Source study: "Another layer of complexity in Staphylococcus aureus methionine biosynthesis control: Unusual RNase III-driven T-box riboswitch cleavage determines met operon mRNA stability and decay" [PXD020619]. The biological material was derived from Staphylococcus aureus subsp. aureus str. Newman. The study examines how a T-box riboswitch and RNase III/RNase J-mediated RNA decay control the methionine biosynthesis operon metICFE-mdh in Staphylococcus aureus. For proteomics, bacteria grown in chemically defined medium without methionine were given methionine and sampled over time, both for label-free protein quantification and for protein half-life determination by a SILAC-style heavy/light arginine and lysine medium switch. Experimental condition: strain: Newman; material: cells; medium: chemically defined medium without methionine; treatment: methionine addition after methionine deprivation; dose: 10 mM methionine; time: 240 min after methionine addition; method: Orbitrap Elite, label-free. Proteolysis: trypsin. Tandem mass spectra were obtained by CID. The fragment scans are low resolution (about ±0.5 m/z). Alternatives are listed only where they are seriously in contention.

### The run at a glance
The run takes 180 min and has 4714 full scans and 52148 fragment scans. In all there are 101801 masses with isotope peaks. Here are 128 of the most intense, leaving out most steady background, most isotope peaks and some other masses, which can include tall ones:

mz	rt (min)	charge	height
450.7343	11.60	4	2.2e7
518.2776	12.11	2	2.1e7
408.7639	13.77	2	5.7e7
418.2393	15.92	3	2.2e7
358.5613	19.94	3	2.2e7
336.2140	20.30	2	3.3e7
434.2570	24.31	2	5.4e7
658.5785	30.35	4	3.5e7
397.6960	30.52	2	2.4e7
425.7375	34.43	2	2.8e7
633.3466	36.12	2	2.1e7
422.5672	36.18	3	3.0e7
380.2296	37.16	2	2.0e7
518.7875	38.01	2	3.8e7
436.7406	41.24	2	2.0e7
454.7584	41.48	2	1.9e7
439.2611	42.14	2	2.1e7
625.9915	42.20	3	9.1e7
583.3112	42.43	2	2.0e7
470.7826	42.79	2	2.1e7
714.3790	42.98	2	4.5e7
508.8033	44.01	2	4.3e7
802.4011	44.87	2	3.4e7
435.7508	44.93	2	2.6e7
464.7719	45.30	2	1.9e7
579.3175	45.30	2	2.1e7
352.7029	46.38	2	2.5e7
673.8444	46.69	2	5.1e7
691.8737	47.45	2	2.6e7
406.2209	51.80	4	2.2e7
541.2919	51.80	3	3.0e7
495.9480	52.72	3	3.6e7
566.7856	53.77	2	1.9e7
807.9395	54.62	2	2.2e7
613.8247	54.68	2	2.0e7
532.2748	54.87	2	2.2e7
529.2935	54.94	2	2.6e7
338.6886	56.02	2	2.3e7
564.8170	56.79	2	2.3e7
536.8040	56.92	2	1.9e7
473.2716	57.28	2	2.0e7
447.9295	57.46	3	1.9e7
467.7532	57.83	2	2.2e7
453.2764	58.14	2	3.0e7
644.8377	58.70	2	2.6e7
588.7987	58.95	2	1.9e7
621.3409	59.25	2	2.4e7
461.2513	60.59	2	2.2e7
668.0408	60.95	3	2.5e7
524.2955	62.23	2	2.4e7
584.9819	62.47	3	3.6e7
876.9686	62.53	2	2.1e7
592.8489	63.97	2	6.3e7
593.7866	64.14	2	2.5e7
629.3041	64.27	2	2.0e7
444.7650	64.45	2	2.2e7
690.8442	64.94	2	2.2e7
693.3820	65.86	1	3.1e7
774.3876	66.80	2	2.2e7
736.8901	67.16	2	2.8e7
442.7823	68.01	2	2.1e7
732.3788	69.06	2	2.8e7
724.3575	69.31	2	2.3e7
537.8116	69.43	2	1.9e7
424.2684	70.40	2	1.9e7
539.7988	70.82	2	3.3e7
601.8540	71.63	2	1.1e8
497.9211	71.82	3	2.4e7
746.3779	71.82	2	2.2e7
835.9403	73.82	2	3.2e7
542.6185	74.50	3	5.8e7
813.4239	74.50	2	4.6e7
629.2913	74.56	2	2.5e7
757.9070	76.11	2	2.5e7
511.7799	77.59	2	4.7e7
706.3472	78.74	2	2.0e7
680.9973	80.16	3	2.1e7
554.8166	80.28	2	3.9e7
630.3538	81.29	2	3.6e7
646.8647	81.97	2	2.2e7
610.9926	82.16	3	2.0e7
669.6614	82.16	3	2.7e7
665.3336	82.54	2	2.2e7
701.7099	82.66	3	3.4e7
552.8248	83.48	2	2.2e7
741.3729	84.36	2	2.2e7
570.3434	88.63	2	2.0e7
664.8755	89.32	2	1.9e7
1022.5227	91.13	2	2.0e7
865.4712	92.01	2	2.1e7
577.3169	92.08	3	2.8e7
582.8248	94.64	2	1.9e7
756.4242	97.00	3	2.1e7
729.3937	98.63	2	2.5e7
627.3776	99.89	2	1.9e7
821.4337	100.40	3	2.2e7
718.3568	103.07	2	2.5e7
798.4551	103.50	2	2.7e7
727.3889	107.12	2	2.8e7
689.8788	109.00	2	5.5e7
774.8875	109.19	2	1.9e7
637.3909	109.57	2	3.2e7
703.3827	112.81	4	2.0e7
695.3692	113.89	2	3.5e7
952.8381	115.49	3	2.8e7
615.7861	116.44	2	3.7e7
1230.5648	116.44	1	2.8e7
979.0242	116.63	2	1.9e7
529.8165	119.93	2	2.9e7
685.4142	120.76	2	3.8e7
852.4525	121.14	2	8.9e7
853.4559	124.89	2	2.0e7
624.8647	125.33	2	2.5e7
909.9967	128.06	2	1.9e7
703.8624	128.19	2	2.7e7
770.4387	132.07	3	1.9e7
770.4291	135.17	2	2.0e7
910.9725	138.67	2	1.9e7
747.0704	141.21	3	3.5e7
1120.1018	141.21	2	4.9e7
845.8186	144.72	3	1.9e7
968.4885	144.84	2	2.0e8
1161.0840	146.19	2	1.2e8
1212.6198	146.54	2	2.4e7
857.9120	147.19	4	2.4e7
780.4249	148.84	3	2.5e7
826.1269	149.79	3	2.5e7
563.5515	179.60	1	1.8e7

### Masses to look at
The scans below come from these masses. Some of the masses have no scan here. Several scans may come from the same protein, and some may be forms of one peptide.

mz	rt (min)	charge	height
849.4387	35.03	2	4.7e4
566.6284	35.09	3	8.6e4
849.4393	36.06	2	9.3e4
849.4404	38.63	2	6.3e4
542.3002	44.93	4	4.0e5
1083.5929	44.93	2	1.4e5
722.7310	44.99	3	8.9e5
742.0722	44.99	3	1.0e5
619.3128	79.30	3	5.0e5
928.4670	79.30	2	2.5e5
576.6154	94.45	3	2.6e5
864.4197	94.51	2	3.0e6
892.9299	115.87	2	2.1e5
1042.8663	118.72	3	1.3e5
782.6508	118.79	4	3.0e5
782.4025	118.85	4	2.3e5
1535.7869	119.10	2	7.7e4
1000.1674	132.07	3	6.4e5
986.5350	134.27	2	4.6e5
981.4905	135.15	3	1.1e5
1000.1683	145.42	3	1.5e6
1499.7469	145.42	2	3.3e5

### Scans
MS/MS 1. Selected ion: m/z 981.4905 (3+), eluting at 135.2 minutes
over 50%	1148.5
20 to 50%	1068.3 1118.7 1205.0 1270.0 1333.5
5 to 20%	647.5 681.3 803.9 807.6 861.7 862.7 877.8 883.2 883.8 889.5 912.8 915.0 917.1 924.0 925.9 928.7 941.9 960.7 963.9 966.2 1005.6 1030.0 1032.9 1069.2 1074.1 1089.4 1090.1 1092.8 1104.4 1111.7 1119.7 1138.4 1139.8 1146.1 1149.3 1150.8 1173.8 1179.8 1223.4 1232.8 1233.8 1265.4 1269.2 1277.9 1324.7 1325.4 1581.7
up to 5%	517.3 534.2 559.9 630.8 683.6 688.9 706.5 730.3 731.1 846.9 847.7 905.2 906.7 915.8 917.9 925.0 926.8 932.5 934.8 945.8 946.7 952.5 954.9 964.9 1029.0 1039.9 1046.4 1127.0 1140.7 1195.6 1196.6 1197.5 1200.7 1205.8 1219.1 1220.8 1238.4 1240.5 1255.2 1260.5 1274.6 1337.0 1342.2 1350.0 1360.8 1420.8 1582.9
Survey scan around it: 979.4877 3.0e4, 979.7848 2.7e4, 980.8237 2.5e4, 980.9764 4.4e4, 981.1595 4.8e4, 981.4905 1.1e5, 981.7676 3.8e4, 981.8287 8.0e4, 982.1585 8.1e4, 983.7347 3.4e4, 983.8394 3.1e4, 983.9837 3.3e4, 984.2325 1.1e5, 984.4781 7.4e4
Labelled peaks: b5 647.5, y12++ 681.3, y6 706.5, y7 807.6, y15++ 861.7, y8-NH3 or y23+++ 889.5, y8 906.7, y10 1118.7, y10 M+1 1119.7, y20-H2O++ 1139.8, y20++ 1148.5, y21++ 1205.0, y11 1232.8, y11 M+1 1233.8, y22++ 1270.0, b23-H2O++ or y23++ 1333.5, y12 1360.8
Interpretation: YLQEIC[Carbamidomethyl]AVDQ[Deamidated]DFVKNPDVTVEAFLK (confidence 80%); alternatively YLQEIC[Carbamidomethyl]AVDQDFVKN[Deamidated]PDVTVEAFLK (confidence 15%)
Positional isomers that this scan does not fully resolve.
Source protein: Elongation factor Ts (tsf, P64054)

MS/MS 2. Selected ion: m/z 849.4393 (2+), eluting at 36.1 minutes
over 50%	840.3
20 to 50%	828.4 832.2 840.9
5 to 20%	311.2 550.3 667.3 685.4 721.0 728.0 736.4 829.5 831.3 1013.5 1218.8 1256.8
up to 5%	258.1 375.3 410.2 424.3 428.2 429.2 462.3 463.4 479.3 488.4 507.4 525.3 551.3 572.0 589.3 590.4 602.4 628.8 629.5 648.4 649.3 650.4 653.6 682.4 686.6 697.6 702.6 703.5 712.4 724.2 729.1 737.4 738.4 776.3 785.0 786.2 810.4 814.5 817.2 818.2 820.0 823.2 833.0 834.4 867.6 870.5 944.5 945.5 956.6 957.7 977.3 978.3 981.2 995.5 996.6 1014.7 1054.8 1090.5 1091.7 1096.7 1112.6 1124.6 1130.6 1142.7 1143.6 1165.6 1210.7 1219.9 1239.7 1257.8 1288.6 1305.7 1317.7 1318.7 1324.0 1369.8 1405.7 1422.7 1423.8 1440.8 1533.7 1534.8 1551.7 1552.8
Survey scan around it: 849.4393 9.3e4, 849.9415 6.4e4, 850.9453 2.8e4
Labelled peaks: b3-H2O 311.2, y3 375.3, y5 602.4, y11++ 628.8, b6-H2O 667.3, b6 685.4, b6 M+1 686.6, y13++ 721.0, y14++ 785.0, y7 828.4, y7 M+1 829.5, p-H2O++ 840.3, y8 956.6, y8 M+1 957.7, y9 1013.5, y9 M+1 1014.7, y10 1142.7, y10 M+1 1143.6, y11 1256.8, y11 M+1 1257.8, y13 1440.8
Interpretation: Q[Deamidated]QALNEGKPENIVEK (confidence 90%); alternatively QQ[Deamidated]ALNEGKPENIVEK (confidence 10%)
Positional isomers that this scan does not fully resolve.
Source protein: Elongation factor Ts (tsf, P64054)

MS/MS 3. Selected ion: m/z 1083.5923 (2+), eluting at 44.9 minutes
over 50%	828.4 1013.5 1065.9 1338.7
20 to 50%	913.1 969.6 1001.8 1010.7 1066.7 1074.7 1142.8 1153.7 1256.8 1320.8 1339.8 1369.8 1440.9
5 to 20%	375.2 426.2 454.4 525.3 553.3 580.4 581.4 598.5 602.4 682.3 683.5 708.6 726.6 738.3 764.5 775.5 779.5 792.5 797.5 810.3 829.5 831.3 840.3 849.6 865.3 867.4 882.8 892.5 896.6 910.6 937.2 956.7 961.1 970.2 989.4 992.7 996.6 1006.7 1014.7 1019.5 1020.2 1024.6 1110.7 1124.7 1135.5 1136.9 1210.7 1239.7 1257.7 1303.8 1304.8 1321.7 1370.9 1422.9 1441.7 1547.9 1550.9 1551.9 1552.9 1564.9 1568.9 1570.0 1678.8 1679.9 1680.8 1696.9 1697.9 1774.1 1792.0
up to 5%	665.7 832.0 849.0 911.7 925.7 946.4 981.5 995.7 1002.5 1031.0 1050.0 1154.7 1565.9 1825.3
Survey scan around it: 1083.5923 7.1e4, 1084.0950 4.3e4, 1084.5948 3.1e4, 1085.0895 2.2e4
Relative to scan 2, the neutral mass is about 468.31 Da heavier. Recurring here: that scan's y3, y5, y7, y8, y9, y10, y11 and y13. Moved by the same mass, divided by the ion's charge: that scan's b6 to 1153.7 (b10 here), y14++ to 1019.5 (y18++ here).
Labelled peaks: y3 375.2, b5-H2O 580.4, b5 598.5, y5 602.4, b6-H2O 708.6, b6 726.6, b7-H2O 779.5, b7 797.5, y7 828.4, y7 M+1 829.5, y15++ 849.0, b8-H2O 892.5, b16++ 896.6, b8 910.6, b8 M+1 911.7, y16++ 913.1, y8 956.7, y17++ 969.6, y9-H2O 995.7, b9-H2O 1006.7, b18++ 1010.7, y9 1013.5, y9 M+1 1014.7, y18++ 1019.5, b9 1024.6, p-H2O++ 1074.7, y10-H2O 1124.7, b10-H2O 1135.5, y10 1142.8, b10 1153.7, b10 M+1 1154.7, b11 1210.7, y11-NH3 1239.7, y11 1256.8, y11 M+1 1257.7, b12-H2O 1320.8, b12-H2O M+1 1321.7, b12 1338.7, b12 M+1 1339.8, y12 1369.8, y12 M+1 1370.9, y13-H2O 1422.9, y13 1440.9, b14-NH3 1547.9, y14-H2O 1550.9, y14-NH3 1551.9, y14-NH3 M+1 1552.9, b14 1564.9, b14 M+1 1565.9, y14 1568.9, y14 M+1 1570.0, y15-NH3 1679.9, y15-NH3 M+1 1680.8, y15 1696.9, y15 M+1 1697.9, b16-H2O 1774.1, b16 1792.0
Interpretation: EVLKQQALNEGKPENIVEK (confidence 99%)
Source protein: Elongation factor Ts (tsf, P64054)

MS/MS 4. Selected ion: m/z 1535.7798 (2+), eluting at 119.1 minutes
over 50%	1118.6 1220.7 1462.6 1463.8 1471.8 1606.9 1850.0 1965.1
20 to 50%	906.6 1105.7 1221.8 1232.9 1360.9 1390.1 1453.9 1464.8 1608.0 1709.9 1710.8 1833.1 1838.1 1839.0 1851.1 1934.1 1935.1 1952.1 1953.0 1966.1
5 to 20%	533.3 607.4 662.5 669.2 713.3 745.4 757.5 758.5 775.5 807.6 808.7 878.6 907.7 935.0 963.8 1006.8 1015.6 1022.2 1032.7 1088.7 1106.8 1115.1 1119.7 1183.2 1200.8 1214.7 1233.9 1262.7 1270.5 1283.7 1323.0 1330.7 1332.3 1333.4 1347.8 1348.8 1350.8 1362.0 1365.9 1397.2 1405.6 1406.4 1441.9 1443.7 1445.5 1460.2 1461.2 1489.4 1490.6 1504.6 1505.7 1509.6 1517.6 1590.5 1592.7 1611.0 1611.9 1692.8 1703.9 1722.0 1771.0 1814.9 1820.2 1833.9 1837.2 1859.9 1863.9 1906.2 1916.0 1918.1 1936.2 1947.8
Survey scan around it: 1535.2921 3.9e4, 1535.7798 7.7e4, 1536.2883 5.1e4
Labelled peaks: y5 607.4, b5 662.5, b6-H2O 757.5, b6-NH3 758.5, b6 775.5, y7 807.6, y8 906.6, y8 M+1 907.7, y18++ 1032.7, b9-NH3 1088.7, b9 1105.7, b9 M+1 1106.8, y10 1118.6, y10 M+1 1119.7, y11-H2O 1214.7, b10 1220.7, b10 M+1 1221.8, y11 1232.9, y11 M+1 1233.9, b11-H2O 1330.7, b23++ 1332.3, b11 1348.8, y12 1360.9, y12 M+1 1362.0, y24++ 1390.1, y13-H2O 1441.9, b25++ or y25-H2O++ 1462.6, y14 1606.9, y14 M+1 1608.0, b13 1611.0, b13 M+1 1611.9, b14-NH3 1692.8, y15-H2O 1703.9, b14 1709.9, b14 M+1 1710.8, y15 1722.0, y16-NH3 1833.1, b15 1838.1, b15 M+1 1839.0, y16 1850.0, y16 M+1 1851.1, b16-H2O 1934.1, b16 1952.1, b16 M+1 1953.0, y17 1965.1, y17 M+1 1966.1
Interpretation: KYLQEIC[Carbamidomethyl]AVDQDFVKNPDVTVEAFLK as its M+1 isotope (confidence 75%); alternatively KYLQEIC[Carbamidomethyl]AVDQ[Deamidated]DFVKNPDVTVEAFLK (confidence 10%); alternatively KYLQEIC[Carbamidomethyl]AVDQDFVKN[Deamidated]PDVTVEAFLK (confidence 10%)
A deamidated peptide is hard to tell from a heavier isotope of the unmodified one.
Source protein: Elongation factor Ts (tsf, P64054)

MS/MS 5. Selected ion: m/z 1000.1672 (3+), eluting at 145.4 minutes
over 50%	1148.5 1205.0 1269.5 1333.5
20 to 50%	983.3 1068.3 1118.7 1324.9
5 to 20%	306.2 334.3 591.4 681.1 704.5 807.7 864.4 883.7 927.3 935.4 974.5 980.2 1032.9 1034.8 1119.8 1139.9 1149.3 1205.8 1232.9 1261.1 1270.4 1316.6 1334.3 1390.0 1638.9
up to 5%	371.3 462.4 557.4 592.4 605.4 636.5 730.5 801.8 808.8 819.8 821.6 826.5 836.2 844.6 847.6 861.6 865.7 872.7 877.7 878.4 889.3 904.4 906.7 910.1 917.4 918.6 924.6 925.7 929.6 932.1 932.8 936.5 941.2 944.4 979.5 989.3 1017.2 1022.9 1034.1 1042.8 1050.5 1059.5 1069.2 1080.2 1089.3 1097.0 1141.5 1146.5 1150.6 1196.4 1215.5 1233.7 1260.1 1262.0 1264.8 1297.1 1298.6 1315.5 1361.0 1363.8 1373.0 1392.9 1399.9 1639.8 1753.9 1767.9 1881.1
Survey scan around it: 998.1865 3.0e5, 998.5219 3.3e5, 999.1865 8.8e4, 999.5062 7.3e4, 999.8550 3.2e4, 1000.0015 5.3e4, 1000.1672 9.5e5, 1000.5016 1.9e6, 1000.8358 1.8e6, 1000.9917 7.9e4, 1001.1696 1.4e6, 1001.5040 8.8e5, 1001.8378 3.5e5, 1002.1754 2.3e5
Labelled peaks: a2 306.2, b2 334.3, b3 462.4, b4 591.4, b4 M+1 592.4, y12++ 681.1, b5 704.5, y13++ 730.5, y7 807.7, y7 M+1 808.8, b6-NH3 847.6, b6 864.4, y8 906.7, y16++ 925.7, b7 935.4, b7 M+1 936.5, b15++ 941.2, y17++ 983.3, y18++ 1032.9, b8 1034.8, y19++ 1068.3, y10 1118.7, y10 M+1 1119.8, y20++ 1148.5, y21++ 1205.0, y11 1232.9, y11 M+1 1233.7, b21++ or y22-NH3++ 1261.1, y22++ 1269.5, y23++ 1333.5, y24++ 1390.0, b11 1392.9, b13 1638.9, b13 M+1 1639.8, b15 1881.1
Interpretation: [Carbamidomethyl]-YLQEIC[Carbamidomethyl]AVDQDFVKNPDVTVEAFLK (confidence 85%)
Source protein: Elongation factor Ts (tsf, P64054)

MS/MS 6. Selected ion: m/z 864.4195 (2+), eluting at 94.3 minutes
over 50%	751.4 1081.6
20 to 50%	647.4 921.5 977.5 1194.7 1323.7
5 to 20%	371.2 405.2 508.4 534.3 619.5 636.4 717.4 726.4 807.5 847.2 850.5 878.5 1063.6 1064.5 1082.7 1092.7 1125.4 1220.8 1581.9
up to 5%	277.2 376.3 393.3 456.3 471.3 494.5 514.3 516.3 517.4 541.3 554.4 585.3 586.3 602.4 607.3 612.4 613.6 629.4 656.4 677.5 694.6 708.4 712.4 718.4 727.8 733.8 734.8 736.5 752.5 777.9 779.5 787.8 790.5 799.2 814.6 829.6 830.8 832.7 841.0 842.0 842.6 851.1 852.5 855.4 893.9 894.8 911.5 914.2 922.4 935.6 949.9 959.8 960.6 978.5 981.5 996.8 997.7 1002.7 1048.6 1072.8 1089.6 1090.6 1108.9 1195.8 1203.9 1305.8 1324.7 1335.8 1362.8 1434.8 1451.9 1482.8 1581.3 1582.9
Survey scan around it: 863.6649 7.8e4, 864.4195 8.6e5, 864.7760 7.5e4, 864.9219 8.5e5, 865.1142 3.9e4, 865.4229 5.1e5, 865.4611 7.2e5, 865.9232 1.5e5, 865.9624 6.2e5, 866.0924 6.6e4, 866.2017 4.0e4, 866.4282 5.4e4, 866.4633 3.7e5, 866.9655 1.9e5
Labelled peaks: b2 277.2, y3 393.3, b3 405.2, y4 508.4, b4-H2O 516.3, b4 534.3, y9++ 541.3, a5 619.5, b5-H2O 629.4, y5 636.4, b5 647.4, y12-H2O++ 717.4, y12++ 726.4, y6 751.4, y6 M+1 752.5, b6-NH3 790.5, b6 807.5, y7 850.5, b7 878.5, y8 921.5, y8 M+1 922.4, b8-NH3 960.6, b8 977.5, b8 M+1 978.5, y9-H2O 1063.6, y9-NH3 or a9 1064.5, y9 1081.6, y9 M+1 1082.7, b9 1092.7, y10 1194.7, y10 M+1 1195.8, y11 1323.7, y11 M+1 1324.7, b11 1335.8, y12-NH3 1434.8, y12 1451.9, b12 1482.8, b13 1581.9, b13 M+1 1582.9
Interpretation: YLQEIC[Carbamidomethyl]AVDQDFVK (confidence 99%)
Source protein: Elongation factor Ts (tsf, P64054)

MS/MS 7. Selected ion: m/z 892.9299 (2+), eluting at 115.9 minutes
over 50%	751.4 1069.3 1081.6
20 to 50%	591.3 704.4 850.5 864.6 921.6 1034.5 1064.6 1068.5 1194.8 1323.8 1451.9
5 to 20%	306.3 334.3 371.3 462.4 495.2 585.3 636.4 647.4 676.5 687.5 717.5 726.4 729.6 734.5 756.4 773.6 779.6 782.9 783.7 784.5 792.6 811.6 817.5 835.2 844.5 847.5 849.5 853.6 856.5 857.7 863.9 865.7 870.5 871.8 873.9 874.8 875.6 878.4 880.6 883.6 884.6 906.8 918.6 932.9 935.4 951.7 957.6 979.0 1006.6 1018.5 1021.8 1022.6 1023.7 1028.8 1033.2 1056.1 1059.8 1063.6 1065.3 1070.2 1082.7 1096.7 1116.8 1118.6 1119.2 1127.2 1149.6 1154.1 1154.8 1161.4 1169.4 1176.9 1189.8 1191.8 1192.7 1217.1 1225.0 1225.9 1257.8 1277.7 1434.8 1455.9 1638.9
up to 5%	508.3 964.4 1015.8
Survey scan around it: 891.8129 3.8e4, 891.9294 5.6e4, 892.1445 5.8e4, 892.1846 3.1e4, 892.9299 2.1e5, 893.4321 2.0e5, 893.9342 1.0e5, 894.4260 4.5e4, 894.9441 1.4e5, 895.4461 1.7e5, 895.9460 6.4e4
Compared with scan 6, this peptide measures about 57.02 Da heavier. Shared peaks include that scan's y6, y7, y8, y9, y10, y11, y12 and y12++. Moved by the same mass: scan 6's b2 to 334.3, b3 to 462.4, b4 to 591.3, b5 to 704.4, b6 to 864.6.
Labelled peaks: a2 306.3, b2 334.3, b3 462.4, y4 508.3, b4 591.3, y5 636.4, a5 676.5, b5-NH3 687.5, b5 704.4, y12-H2O++ 717.5, y12++ 726.4, y6-NH3 734.5, y6 751.4, b6-NH3 847.5, y7 850.5, b6 864.6, b6 M+1 865.7, b7-NH3 918.6, y8 921.6, b7 935.4, a8 1006.6, b8 1034.5, y9-H2O 1063.6, y9-NH3 1064.6, y9 1081.6, y9 M+1 1082.7, b9 1149.6, y10 1194.8, b10 1277.7, y11 1323.8, y12-NH3 1434.8, y12 1451.9, b13 1638.9
Interpretation: [Carbamidomethyl]-YLQEIC[Carbamidomethyl]AVDQDFVK (confidence 70%)
Source protein: Elongation factor Ts (tsf, P64054), if the peptide is right

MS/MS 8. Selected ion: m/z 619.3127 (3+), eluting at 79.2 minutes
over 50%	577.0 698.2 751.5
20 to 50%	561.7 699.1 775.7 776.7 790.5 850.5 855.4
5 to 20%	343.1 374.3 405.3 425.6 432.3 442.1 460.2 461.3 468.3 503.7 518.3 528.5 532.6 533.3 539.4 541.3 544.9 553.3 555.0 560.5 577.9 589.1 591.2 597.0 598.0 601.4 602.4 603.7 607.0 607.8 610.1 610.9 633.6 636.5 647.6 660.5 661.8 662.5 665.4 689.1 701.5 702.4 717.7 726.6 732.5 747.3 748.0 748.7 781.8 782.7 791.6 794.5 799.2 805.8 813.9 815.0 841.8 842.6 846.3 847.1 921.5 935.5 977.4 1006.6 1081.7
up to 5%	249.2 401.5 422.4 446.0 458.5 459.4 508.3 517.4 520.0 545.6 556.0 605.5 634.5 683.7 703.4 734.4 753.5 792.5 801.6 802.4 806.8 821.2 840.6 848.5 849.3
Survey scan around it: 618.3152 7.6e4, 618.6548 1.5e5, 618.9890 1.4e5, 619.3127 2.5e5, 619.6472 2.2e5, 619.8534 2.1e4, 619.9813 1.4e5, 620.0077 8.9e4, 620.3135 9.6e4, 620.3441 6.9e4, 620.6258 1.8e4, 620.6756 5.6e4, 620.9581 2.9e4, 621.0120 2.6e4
Compared with scan 6, this peptide measures about 128.09 Da heavier. Recurring here: scan 6's y4, y5, y6, y7, y8, y9, y9++ and y12++. Shifted by that mass: that scan's b2 to 405.3 (b3 here), b3 to 533.3 (b4 here), b6 to 935.5 (b7 here), b7 to 1006.6 (b8 here).
Labelled peaks: b3 405.3, b7++ 468.3, b8++ 503.7, y4 508.3, b4 533.3, y9++ 541.3, b9++ 553.3, y10++ 598.0, y5 636.5, b5 or y11++ 662.5, y12++ 726.6, b12++ 732.5, y6-NH3 734.4, y6 751.5, y7 850.5, b14++ or y14-H2O++ 855.4, y8 921.5, b7 935.5, b8 1006.6, y9 1081.7
Interpretation: KYLQEIC[Carbamidomethyl]AVDQDFVK (confidence 99%)
Source protein: Elongation factor Ts (tsf, P64054)

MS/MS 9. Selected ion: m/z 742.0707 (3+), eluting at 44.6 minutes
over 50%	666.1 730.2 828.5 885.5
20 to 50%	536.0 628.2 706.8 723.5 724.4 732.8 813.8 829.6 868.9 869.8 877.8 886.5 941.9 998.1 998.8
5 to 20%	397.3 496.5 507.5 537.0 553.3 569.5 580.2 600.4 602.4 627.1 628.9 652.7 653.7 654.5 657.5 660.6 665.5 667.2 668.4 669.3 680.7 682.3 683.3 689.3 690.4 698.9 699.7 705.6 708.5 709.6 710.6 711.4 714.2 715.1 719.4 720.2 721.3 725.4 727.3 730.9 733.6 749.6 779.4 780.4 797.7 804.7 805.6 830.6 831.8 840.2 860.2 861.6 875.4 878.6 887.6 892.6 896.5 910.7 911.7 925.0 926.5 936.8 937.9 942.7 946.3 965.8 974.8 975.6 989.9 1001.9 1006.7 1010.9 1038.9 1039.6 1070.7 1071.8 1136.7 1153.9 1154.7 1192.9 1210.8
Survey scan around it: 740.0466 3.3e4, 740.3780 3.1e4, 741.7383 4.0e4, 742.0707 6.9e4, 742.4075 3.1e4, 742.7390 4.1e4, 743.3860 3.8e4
Labelled peaks: no ion series assigned
Interpretation: not identified

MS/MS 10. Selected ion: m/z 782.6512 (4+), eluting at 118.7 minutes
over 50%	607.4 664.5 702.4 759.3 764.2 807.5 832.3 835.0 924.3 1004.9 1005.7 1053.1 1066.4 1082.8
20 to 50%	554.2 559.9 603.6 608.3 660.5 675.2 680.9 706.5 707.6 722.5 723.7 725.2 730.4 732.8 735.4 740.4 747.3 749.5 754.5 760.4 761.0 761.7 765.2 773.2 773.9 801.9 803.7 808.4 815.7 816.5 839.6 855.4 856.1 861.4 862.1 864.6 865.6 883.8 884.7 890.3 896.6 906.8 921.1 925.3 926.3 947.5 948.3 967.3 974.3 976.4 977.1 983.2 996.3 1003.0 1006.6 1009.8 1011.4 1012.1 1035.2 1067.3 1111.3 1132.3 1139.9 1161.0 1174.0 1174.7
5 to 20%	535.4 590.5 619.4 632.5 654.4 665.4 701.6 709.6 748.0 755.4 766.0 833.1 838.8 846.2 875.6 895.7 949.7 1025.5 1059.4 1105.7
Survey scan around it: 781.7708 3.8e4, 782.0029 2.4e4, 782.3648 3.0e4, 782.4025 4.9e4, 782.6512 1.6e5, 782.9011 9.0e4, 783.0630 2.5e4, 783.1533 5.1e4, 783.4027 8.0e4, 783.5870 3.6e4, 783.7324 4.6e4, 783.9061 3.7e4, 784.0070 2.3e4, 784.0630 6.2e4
Labelled peaks: no ion series assigned
Interpretation: unidentified

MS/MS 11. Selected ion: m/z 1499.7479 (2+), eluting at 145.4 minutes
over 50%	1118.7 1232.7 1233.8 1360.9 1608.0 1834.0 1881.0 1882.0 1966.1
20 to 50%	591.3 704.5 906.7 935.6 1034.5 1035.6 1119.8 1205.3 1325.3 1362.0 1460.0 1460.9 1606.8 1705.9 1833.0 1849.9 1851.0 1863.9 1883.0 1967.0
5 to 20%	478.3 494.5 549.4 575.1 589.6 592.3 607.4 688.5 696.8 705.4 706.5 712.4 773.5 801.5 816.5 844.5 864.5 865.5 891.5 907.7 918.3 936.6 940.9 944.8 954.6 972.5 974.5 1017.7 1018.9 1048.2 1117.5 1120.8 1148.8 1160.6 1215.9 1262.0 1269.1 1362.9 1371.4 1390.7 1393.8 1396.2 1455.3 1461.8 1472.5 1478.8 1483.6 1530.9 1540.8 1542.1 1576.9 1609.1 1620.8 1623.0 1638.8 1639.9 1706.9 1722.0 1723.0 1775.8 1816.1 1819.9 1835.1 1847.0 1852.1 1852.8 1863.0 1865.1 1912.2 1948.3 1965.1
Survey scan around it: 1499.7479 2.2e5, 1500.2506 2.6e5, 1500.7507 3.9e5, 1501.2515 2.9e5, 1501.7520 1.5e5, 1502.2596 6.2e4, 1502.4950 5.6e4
Same neutral mass as scan 5, in a different charge state and at about the same time. Shared peaks include scan 5's b6, b7, b8, b13, b15, y8, y10 and y11.
Labelled peaks: y4 478.3, b4 591.3, b4 M+1 592.3, y5 607.4, y6-H2O 688.5, b5 704.5, b5 M+1 705.4, y6 706.5, b6 864.5, y8 906.7, y8 M+1 907.7, b7 935.6, b8-NH3 1017.7, b8-NH3 M+1 1018.9, b8 1034.5, y10 1118.7, y10 M+1 1119.8, y11 1232.7, y12 1360.9, y12 M+1 1362.0, y13 1460.0, y14 1606.8, b13-H2O 1620.8, b13 1638.8, b13 M+1 1639.9, y15 1722.0, y15 M+1 1723.0, y16-NH3 1833.0, y16-NH3 M+1 1834.0, b15-H2O 1863.0, b15-NH3 1863.9, b15-NH3 M+1 1865.1, b15 1881.0, b15 M+1 1882.0, y17 1965.1
Interpretation: [Carbamidomethyl]-YLQEIC[Carbamidomethyl]AVDQDFVKNPDVTVEAFLK (confidence 65%)
Source protein: Elongation factor Ts (tsf, P64054), if the peptide is right

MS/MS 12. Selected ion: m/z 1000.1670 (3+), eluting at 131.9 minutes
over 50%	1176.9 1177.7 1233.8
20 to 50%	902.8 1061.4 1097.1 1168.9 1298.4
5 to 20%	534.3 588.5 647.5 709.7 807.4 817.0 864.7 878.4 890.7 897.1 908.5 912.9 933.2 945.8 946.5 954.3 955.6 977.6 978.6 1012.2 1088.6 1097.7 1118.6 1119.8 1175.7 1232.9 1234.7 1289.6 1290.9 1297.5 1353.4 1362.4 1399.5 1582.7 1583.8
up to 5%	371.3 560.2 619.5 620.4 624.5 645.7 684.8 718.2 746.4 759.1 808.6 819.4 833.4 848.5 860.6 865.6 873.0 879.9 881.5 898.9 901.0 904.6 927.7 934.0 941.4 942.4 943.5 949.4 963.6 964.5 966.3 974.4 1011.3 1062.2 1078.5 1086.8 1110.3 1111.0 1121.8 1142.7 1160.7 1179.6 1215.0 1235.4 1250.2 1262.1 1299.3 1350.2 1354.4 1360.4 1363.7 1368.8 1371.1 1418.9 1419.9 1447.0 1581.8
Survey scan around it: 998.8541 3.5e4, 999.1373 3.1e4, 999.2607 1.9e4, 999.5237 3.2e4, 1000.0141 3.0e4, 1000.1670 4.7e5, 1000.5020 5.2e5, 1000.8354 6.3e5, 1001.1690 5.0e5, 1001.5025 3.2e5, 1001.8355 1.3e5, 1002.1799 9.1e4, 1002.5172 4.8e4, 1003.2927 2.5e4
Against scan 6, the neutral mass is about 1270.65 Da heavier. The peaks in common include that scan's b4, b6, b7, b8 and b13. Moved by the same mass, divided by the ion's charge: that scan's y9++ to 1176.9 (y20++ here).
Labelled peaks: b4 534.3, y12++ 709.7, y13++ 759.1, b6 807.4, b6 M+1 808.6, b7 878.4, y23+++ 908.5, y8 963.6, y8 M+1 964.5, b8 977.6, b8 M+1 978.6, y18++ 1061.4, b19++ 1118.6, y10 1175.7, y20++ 1176.9, y21++ 1232.9, y11 1289.6, b13 1581.8
Interpretation: YLQEIC[Carbamidomethyl]AVDQDFVKNPDVTVE[Carbamidomethyl]AFLK (confidence 55%); alternatively YLQEIC[Carbamidomethyl]AVDQDFVKNPDVTVEAFLK[Carbamidomethyl] (confidence 15%)
Positional isomers that this scan does not fully resolve.
Source protein: Elongation factor Ts (tsf, P64054), if the peptide is right

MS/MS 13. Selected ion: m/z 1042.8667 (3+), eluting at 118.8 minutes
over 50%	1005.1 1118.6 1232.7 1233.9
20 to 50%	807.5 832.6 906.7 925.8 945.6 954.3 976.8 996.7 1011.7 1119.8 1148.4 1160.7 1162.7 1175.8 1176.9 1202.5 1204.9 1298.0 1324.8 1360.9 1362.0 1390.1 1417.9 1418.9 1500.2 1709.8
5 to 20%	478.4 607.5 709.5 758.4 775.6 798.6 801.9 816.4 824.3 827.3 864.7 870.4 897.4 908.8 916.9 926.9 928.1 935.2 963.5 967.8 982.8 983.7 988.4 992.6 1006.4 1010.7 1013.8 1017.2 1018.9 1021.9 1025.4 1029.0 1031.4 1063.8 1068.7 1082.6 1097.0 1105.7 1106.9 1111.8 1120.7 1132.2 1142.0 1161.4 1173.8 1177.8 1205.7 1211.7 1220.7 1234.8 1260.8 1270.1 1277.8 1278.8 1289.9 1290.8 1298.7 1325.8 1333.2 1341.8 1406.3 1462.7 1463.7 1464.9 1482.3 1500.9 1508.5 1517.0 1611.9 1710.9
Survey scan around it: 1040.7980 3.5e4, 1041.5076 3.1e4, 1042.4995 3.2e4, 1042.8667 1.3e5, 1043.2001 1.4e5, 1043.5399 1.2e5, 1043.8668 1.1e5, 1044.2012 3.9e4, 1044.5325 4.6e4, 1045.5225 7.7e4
Against scan 5, this peptide measures about 128.10 Da heavier. The peaks in common include that scan's y7, y8, y10 and y11. Shifted by that mass, divided by the ion's charge: scan 5's b15++ to 1005.1 (b16++ here), y18++ to 1097.0 (y19++ here).
Labelled peaks: y4 478.4, y5 607.5, b6 775.6, y7 807.5, y14++ 832.6, y8 906.7, y16++ 954.3, b16++ 1005.1, y17++ 1011.7, y19++ 1097.0, b9 1105.7, b9 M+1 1106.9, y10 1118.6, y10 M+1 1119.8, b19++ 1160.7, y20++ 1176.9, b10 1220.7, y11 1232.7, y11 M+1 1233.9, b21++ 1260.8, y22++ 1298.0, b23++ 1360.9, y12 1417.9, y12 M+1 1418.9, y13 1517.0, b14 1709.8, b14 M+1 1710.9
Interpretation: KYLQEIC[Carbamidomethyl]AVDQDFVK[Carbamidomethyl]NPDVTVEAFLK (confidence 55%); alternatively KYLQEIC[Carbamidomethyl]AVDQDFVKNPD[Carbamidomethyl]VTVEAFLK (confidence 10%)
Positional isomers that this scan does not fully resolve.
Source protein: Elongation factor Ts (tsf, P64054), if the peptide is right

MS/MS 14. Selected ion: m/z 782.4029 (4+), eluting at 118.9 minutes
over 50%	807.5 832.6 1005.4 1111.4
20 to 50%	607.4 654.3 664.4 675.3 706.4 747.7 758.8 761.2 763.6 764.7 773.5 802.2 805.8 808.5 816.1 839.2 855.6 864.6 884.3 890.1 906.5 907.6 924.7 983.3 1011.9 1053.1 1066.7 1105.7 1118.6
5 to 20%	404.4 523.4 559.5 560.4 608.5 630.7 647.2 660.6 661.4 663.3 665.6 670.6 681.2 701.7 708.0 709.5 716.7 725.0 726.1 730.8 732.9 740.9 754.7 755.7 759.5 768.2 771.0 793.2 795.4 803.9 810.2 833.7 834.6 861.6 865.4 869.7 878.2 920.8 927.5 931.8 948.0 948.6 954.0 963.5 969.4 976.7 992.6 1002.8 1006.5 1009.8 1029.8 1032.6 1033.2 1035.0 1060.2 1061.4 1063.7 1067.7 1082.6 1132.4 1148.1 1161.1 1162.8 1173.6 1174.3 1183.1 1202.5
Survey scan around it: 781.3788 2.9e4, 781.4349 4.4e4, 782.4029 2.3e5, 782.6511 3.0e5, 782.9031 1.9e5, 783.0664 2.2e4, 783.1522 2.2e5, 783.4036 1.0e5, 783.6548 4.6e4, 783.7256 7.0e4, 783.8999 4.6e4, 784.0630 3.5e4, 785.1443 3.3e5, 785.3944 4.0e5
Labelled peaks: no ion series assigned
Interpretation: no peptide assigned

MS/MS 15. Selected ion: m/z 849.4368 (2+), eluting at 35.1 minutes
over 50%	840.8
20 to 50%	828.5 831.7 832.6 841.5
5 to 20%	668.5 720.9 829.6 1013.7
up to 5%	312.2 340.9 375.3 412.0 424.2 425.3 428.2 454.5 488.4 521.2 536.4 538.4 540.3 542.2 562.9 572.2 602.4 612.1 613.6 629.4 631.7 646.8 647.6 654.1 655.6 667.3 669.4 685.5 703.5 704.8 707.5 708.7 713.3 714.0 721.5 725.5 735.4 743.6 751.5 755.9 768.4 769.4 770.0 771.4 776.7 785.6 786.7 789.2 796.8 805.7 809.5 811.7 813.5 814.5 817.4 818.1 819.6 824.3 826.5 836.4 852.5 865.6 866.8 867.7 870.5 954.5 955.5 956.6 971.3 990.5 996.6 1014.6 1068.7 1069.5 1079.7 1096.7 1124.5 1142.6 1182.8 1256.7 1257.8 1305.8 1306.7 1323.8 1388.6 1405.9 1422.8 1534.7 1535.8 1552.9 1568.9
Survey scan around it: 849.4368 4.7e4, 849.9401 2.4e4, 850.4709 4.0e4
The same precursor as scan 2. A modification may sit on another residue here, which would move the fragments between the two sites. Shared peaks include that scan's y3, y5, y7, y8, y9, y10, y11 and y13++.
Labelled peaks: y3 375.3, b4-NH3 425.3, b5-H2O 538.4, y10-H2O++ 562.9, y5 602.4, b6-NH3 668.5, b6-NH3 M+1 669.4, y13++ 720.9, b7-NH3 725.5, y14++ 785.6, y7 828.5, y7 M+1 829.6, p-H2O++ 840.8, b8-H2O 852.5, y8 956.6, y9 1013.7, y9 M+1 1014.6, a10 1068.7, b10-NH3 1079.7, y10 1142.6, y11 1256.7, y11 M+1 1257.8, b12-NH3 1306.7, b12 1323.8, b13-NH3 1405.9
Interpretation: QQ[Deamidated]ALNEGKPENIVEK (confidence 90%)
Source protein: Elongation factor Ts (tsf, P64054)

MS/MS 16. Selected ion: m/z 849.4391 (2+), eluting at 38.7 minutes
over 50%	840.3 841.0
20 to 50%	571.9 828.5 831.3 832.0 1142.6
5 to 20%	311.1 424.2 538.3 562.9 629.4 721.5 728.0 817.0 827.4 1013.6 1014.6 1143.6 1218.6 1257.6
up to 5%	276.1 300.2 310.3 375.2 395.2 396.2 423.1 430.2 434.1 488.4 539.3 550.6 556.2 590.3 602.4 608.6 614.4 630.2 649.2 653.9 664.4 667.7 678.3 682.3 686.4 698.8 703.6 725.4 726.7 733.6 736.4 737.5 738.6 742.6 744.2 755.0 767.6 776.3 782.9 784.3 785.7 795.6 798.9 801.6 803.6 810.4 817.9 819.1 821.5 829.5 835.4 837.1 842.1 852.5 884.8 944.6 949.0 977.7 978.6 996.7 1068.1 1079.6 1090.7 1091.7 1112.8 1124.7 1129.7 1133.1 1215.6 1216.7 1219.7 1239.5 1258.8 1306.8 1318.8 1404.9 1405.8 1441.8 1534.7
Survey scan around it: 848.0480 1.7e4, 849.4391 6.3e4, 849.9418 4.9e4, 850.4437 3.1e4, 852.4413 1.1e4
Same precursor as scan 2, but 3 min later. A modification may sit on another residue here, which would move the fragments between the two sites. The peaks in common include that scan's y3, y5, y7, y9 and y10.
Labelled peaks: y2 276.1, a3 300.2, b3-NH3 311.1, y3 375.2, b4-NH3 424.2, y4 488.4, b5-H2O 538.3, b5 556.2, y10-H2O++ 562.9, y10++ 571.9, y5 602.4, y11++ 629.4, y13++ 721.5, b7-NH3 725.4, y7-H2O 810.4, y7 828.5, y7 M+1 829.5, p-H2O++ 840.3, y9 1013.6, y9 M+1 1014.6, b10-NH3 1079.6, y10-H2O 1124.7, y10 1142.6, y10 M+1 1143.6, y11 1257.6, b14-NH3 1534.7
Interpretation: QQALN[Deamidated]EGKPENIVEK (confidence 99%)
Source protein: Elongation factor Ts (tsf, P64054)

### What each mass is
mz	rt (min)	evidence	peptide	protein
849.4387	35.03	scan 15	QQ[Deamidated]ALNEGKPENIVEK	tsf
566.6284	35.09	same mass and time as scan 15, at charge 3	QQ[Deamidated]ALNEGKPENIVEK	tsf
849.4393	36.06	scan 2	Q[Deamidated]QALNEGKPENIVEK (site uncertain)	tsf
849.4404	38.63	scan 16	QQALN[Deamidated]EGKPENIVEK	tsf
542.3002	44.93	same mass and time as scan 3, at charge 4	EVLKQQALNEGKPENIVEK	tsf
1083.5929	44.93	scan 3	EVLKQQALNEGKPENIVEK	tsf
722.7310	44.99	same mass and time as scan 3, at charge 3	EVLKQQALNEGKPENIVEK	tsf
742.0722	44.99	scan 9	no label	-
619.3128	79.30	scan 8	KYLQEIC[Carbamidomethyl]AVDQDFVK	tsf
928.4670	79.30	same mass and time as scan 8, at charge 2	KYLQEIC[Carbamidomethyl]AVDQDFVK	tsf
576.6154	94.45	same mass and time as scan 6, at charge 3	YLQEIC[Carbamidomethyl]AVDQDFVK	tsf
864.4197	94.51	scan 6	YLQEIC[Carbamidomethyl]AVDQDFVK	tsf
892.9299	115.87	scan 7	[Carbamidomethyl]-YLQEIC[Carbamidomethyl]AVDQDFVK (uncertain)	tsf, if the peptide is right
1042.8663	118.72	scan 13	KYLQEIC[Carbamidomethyl]AVDQDFVK[Carbamidomethyl]NPDVTVEAFLK (uncertain)	tsf, if the peptide is right
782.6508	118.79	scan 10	no label	-
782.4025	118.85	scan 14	no label	-
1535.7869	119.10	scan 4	KYLQEIC[Carbamidomethyl]AVDQDFVKNPDVTVEAFLK as its M+1 isotope (uncertain)	tsf
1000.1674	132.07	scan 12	YLQEIC[Carbamidomethyl]AVDQDFVKNPDVTVE[Carbamidomethyl]AFLK (uncertain)	tsf, if the peptide is right
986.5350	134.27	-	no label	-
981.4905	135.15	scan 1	YLQEIC[Carbamidomethyl]AVDQ[Deamidated]DFVKNPDVTVEAFLK (site uncertain)	tsf
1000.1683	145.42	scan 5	[Carbamidomethyl]-YLQEIC[Carbamidomethyl]AVDQDFVKNPDVTVEAFLK	tsf
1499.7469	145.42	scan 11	[Carbamidomethyl]-YLQEIC[Carbamidomethyl]AVDQDFVKNPDVTVEAFLK (uncertain)	tsf, if the peptide is right

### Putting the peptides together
- Scans 1, 2, 3, 4, 5, 6, 8, 15 and 16: 6 peptides of Elongation factor Ts (tsf, P64054). These scans cover residues 208-226 and 234-259 of its 293 residues. Scans 7, 11, 12 and 13 may belong here too.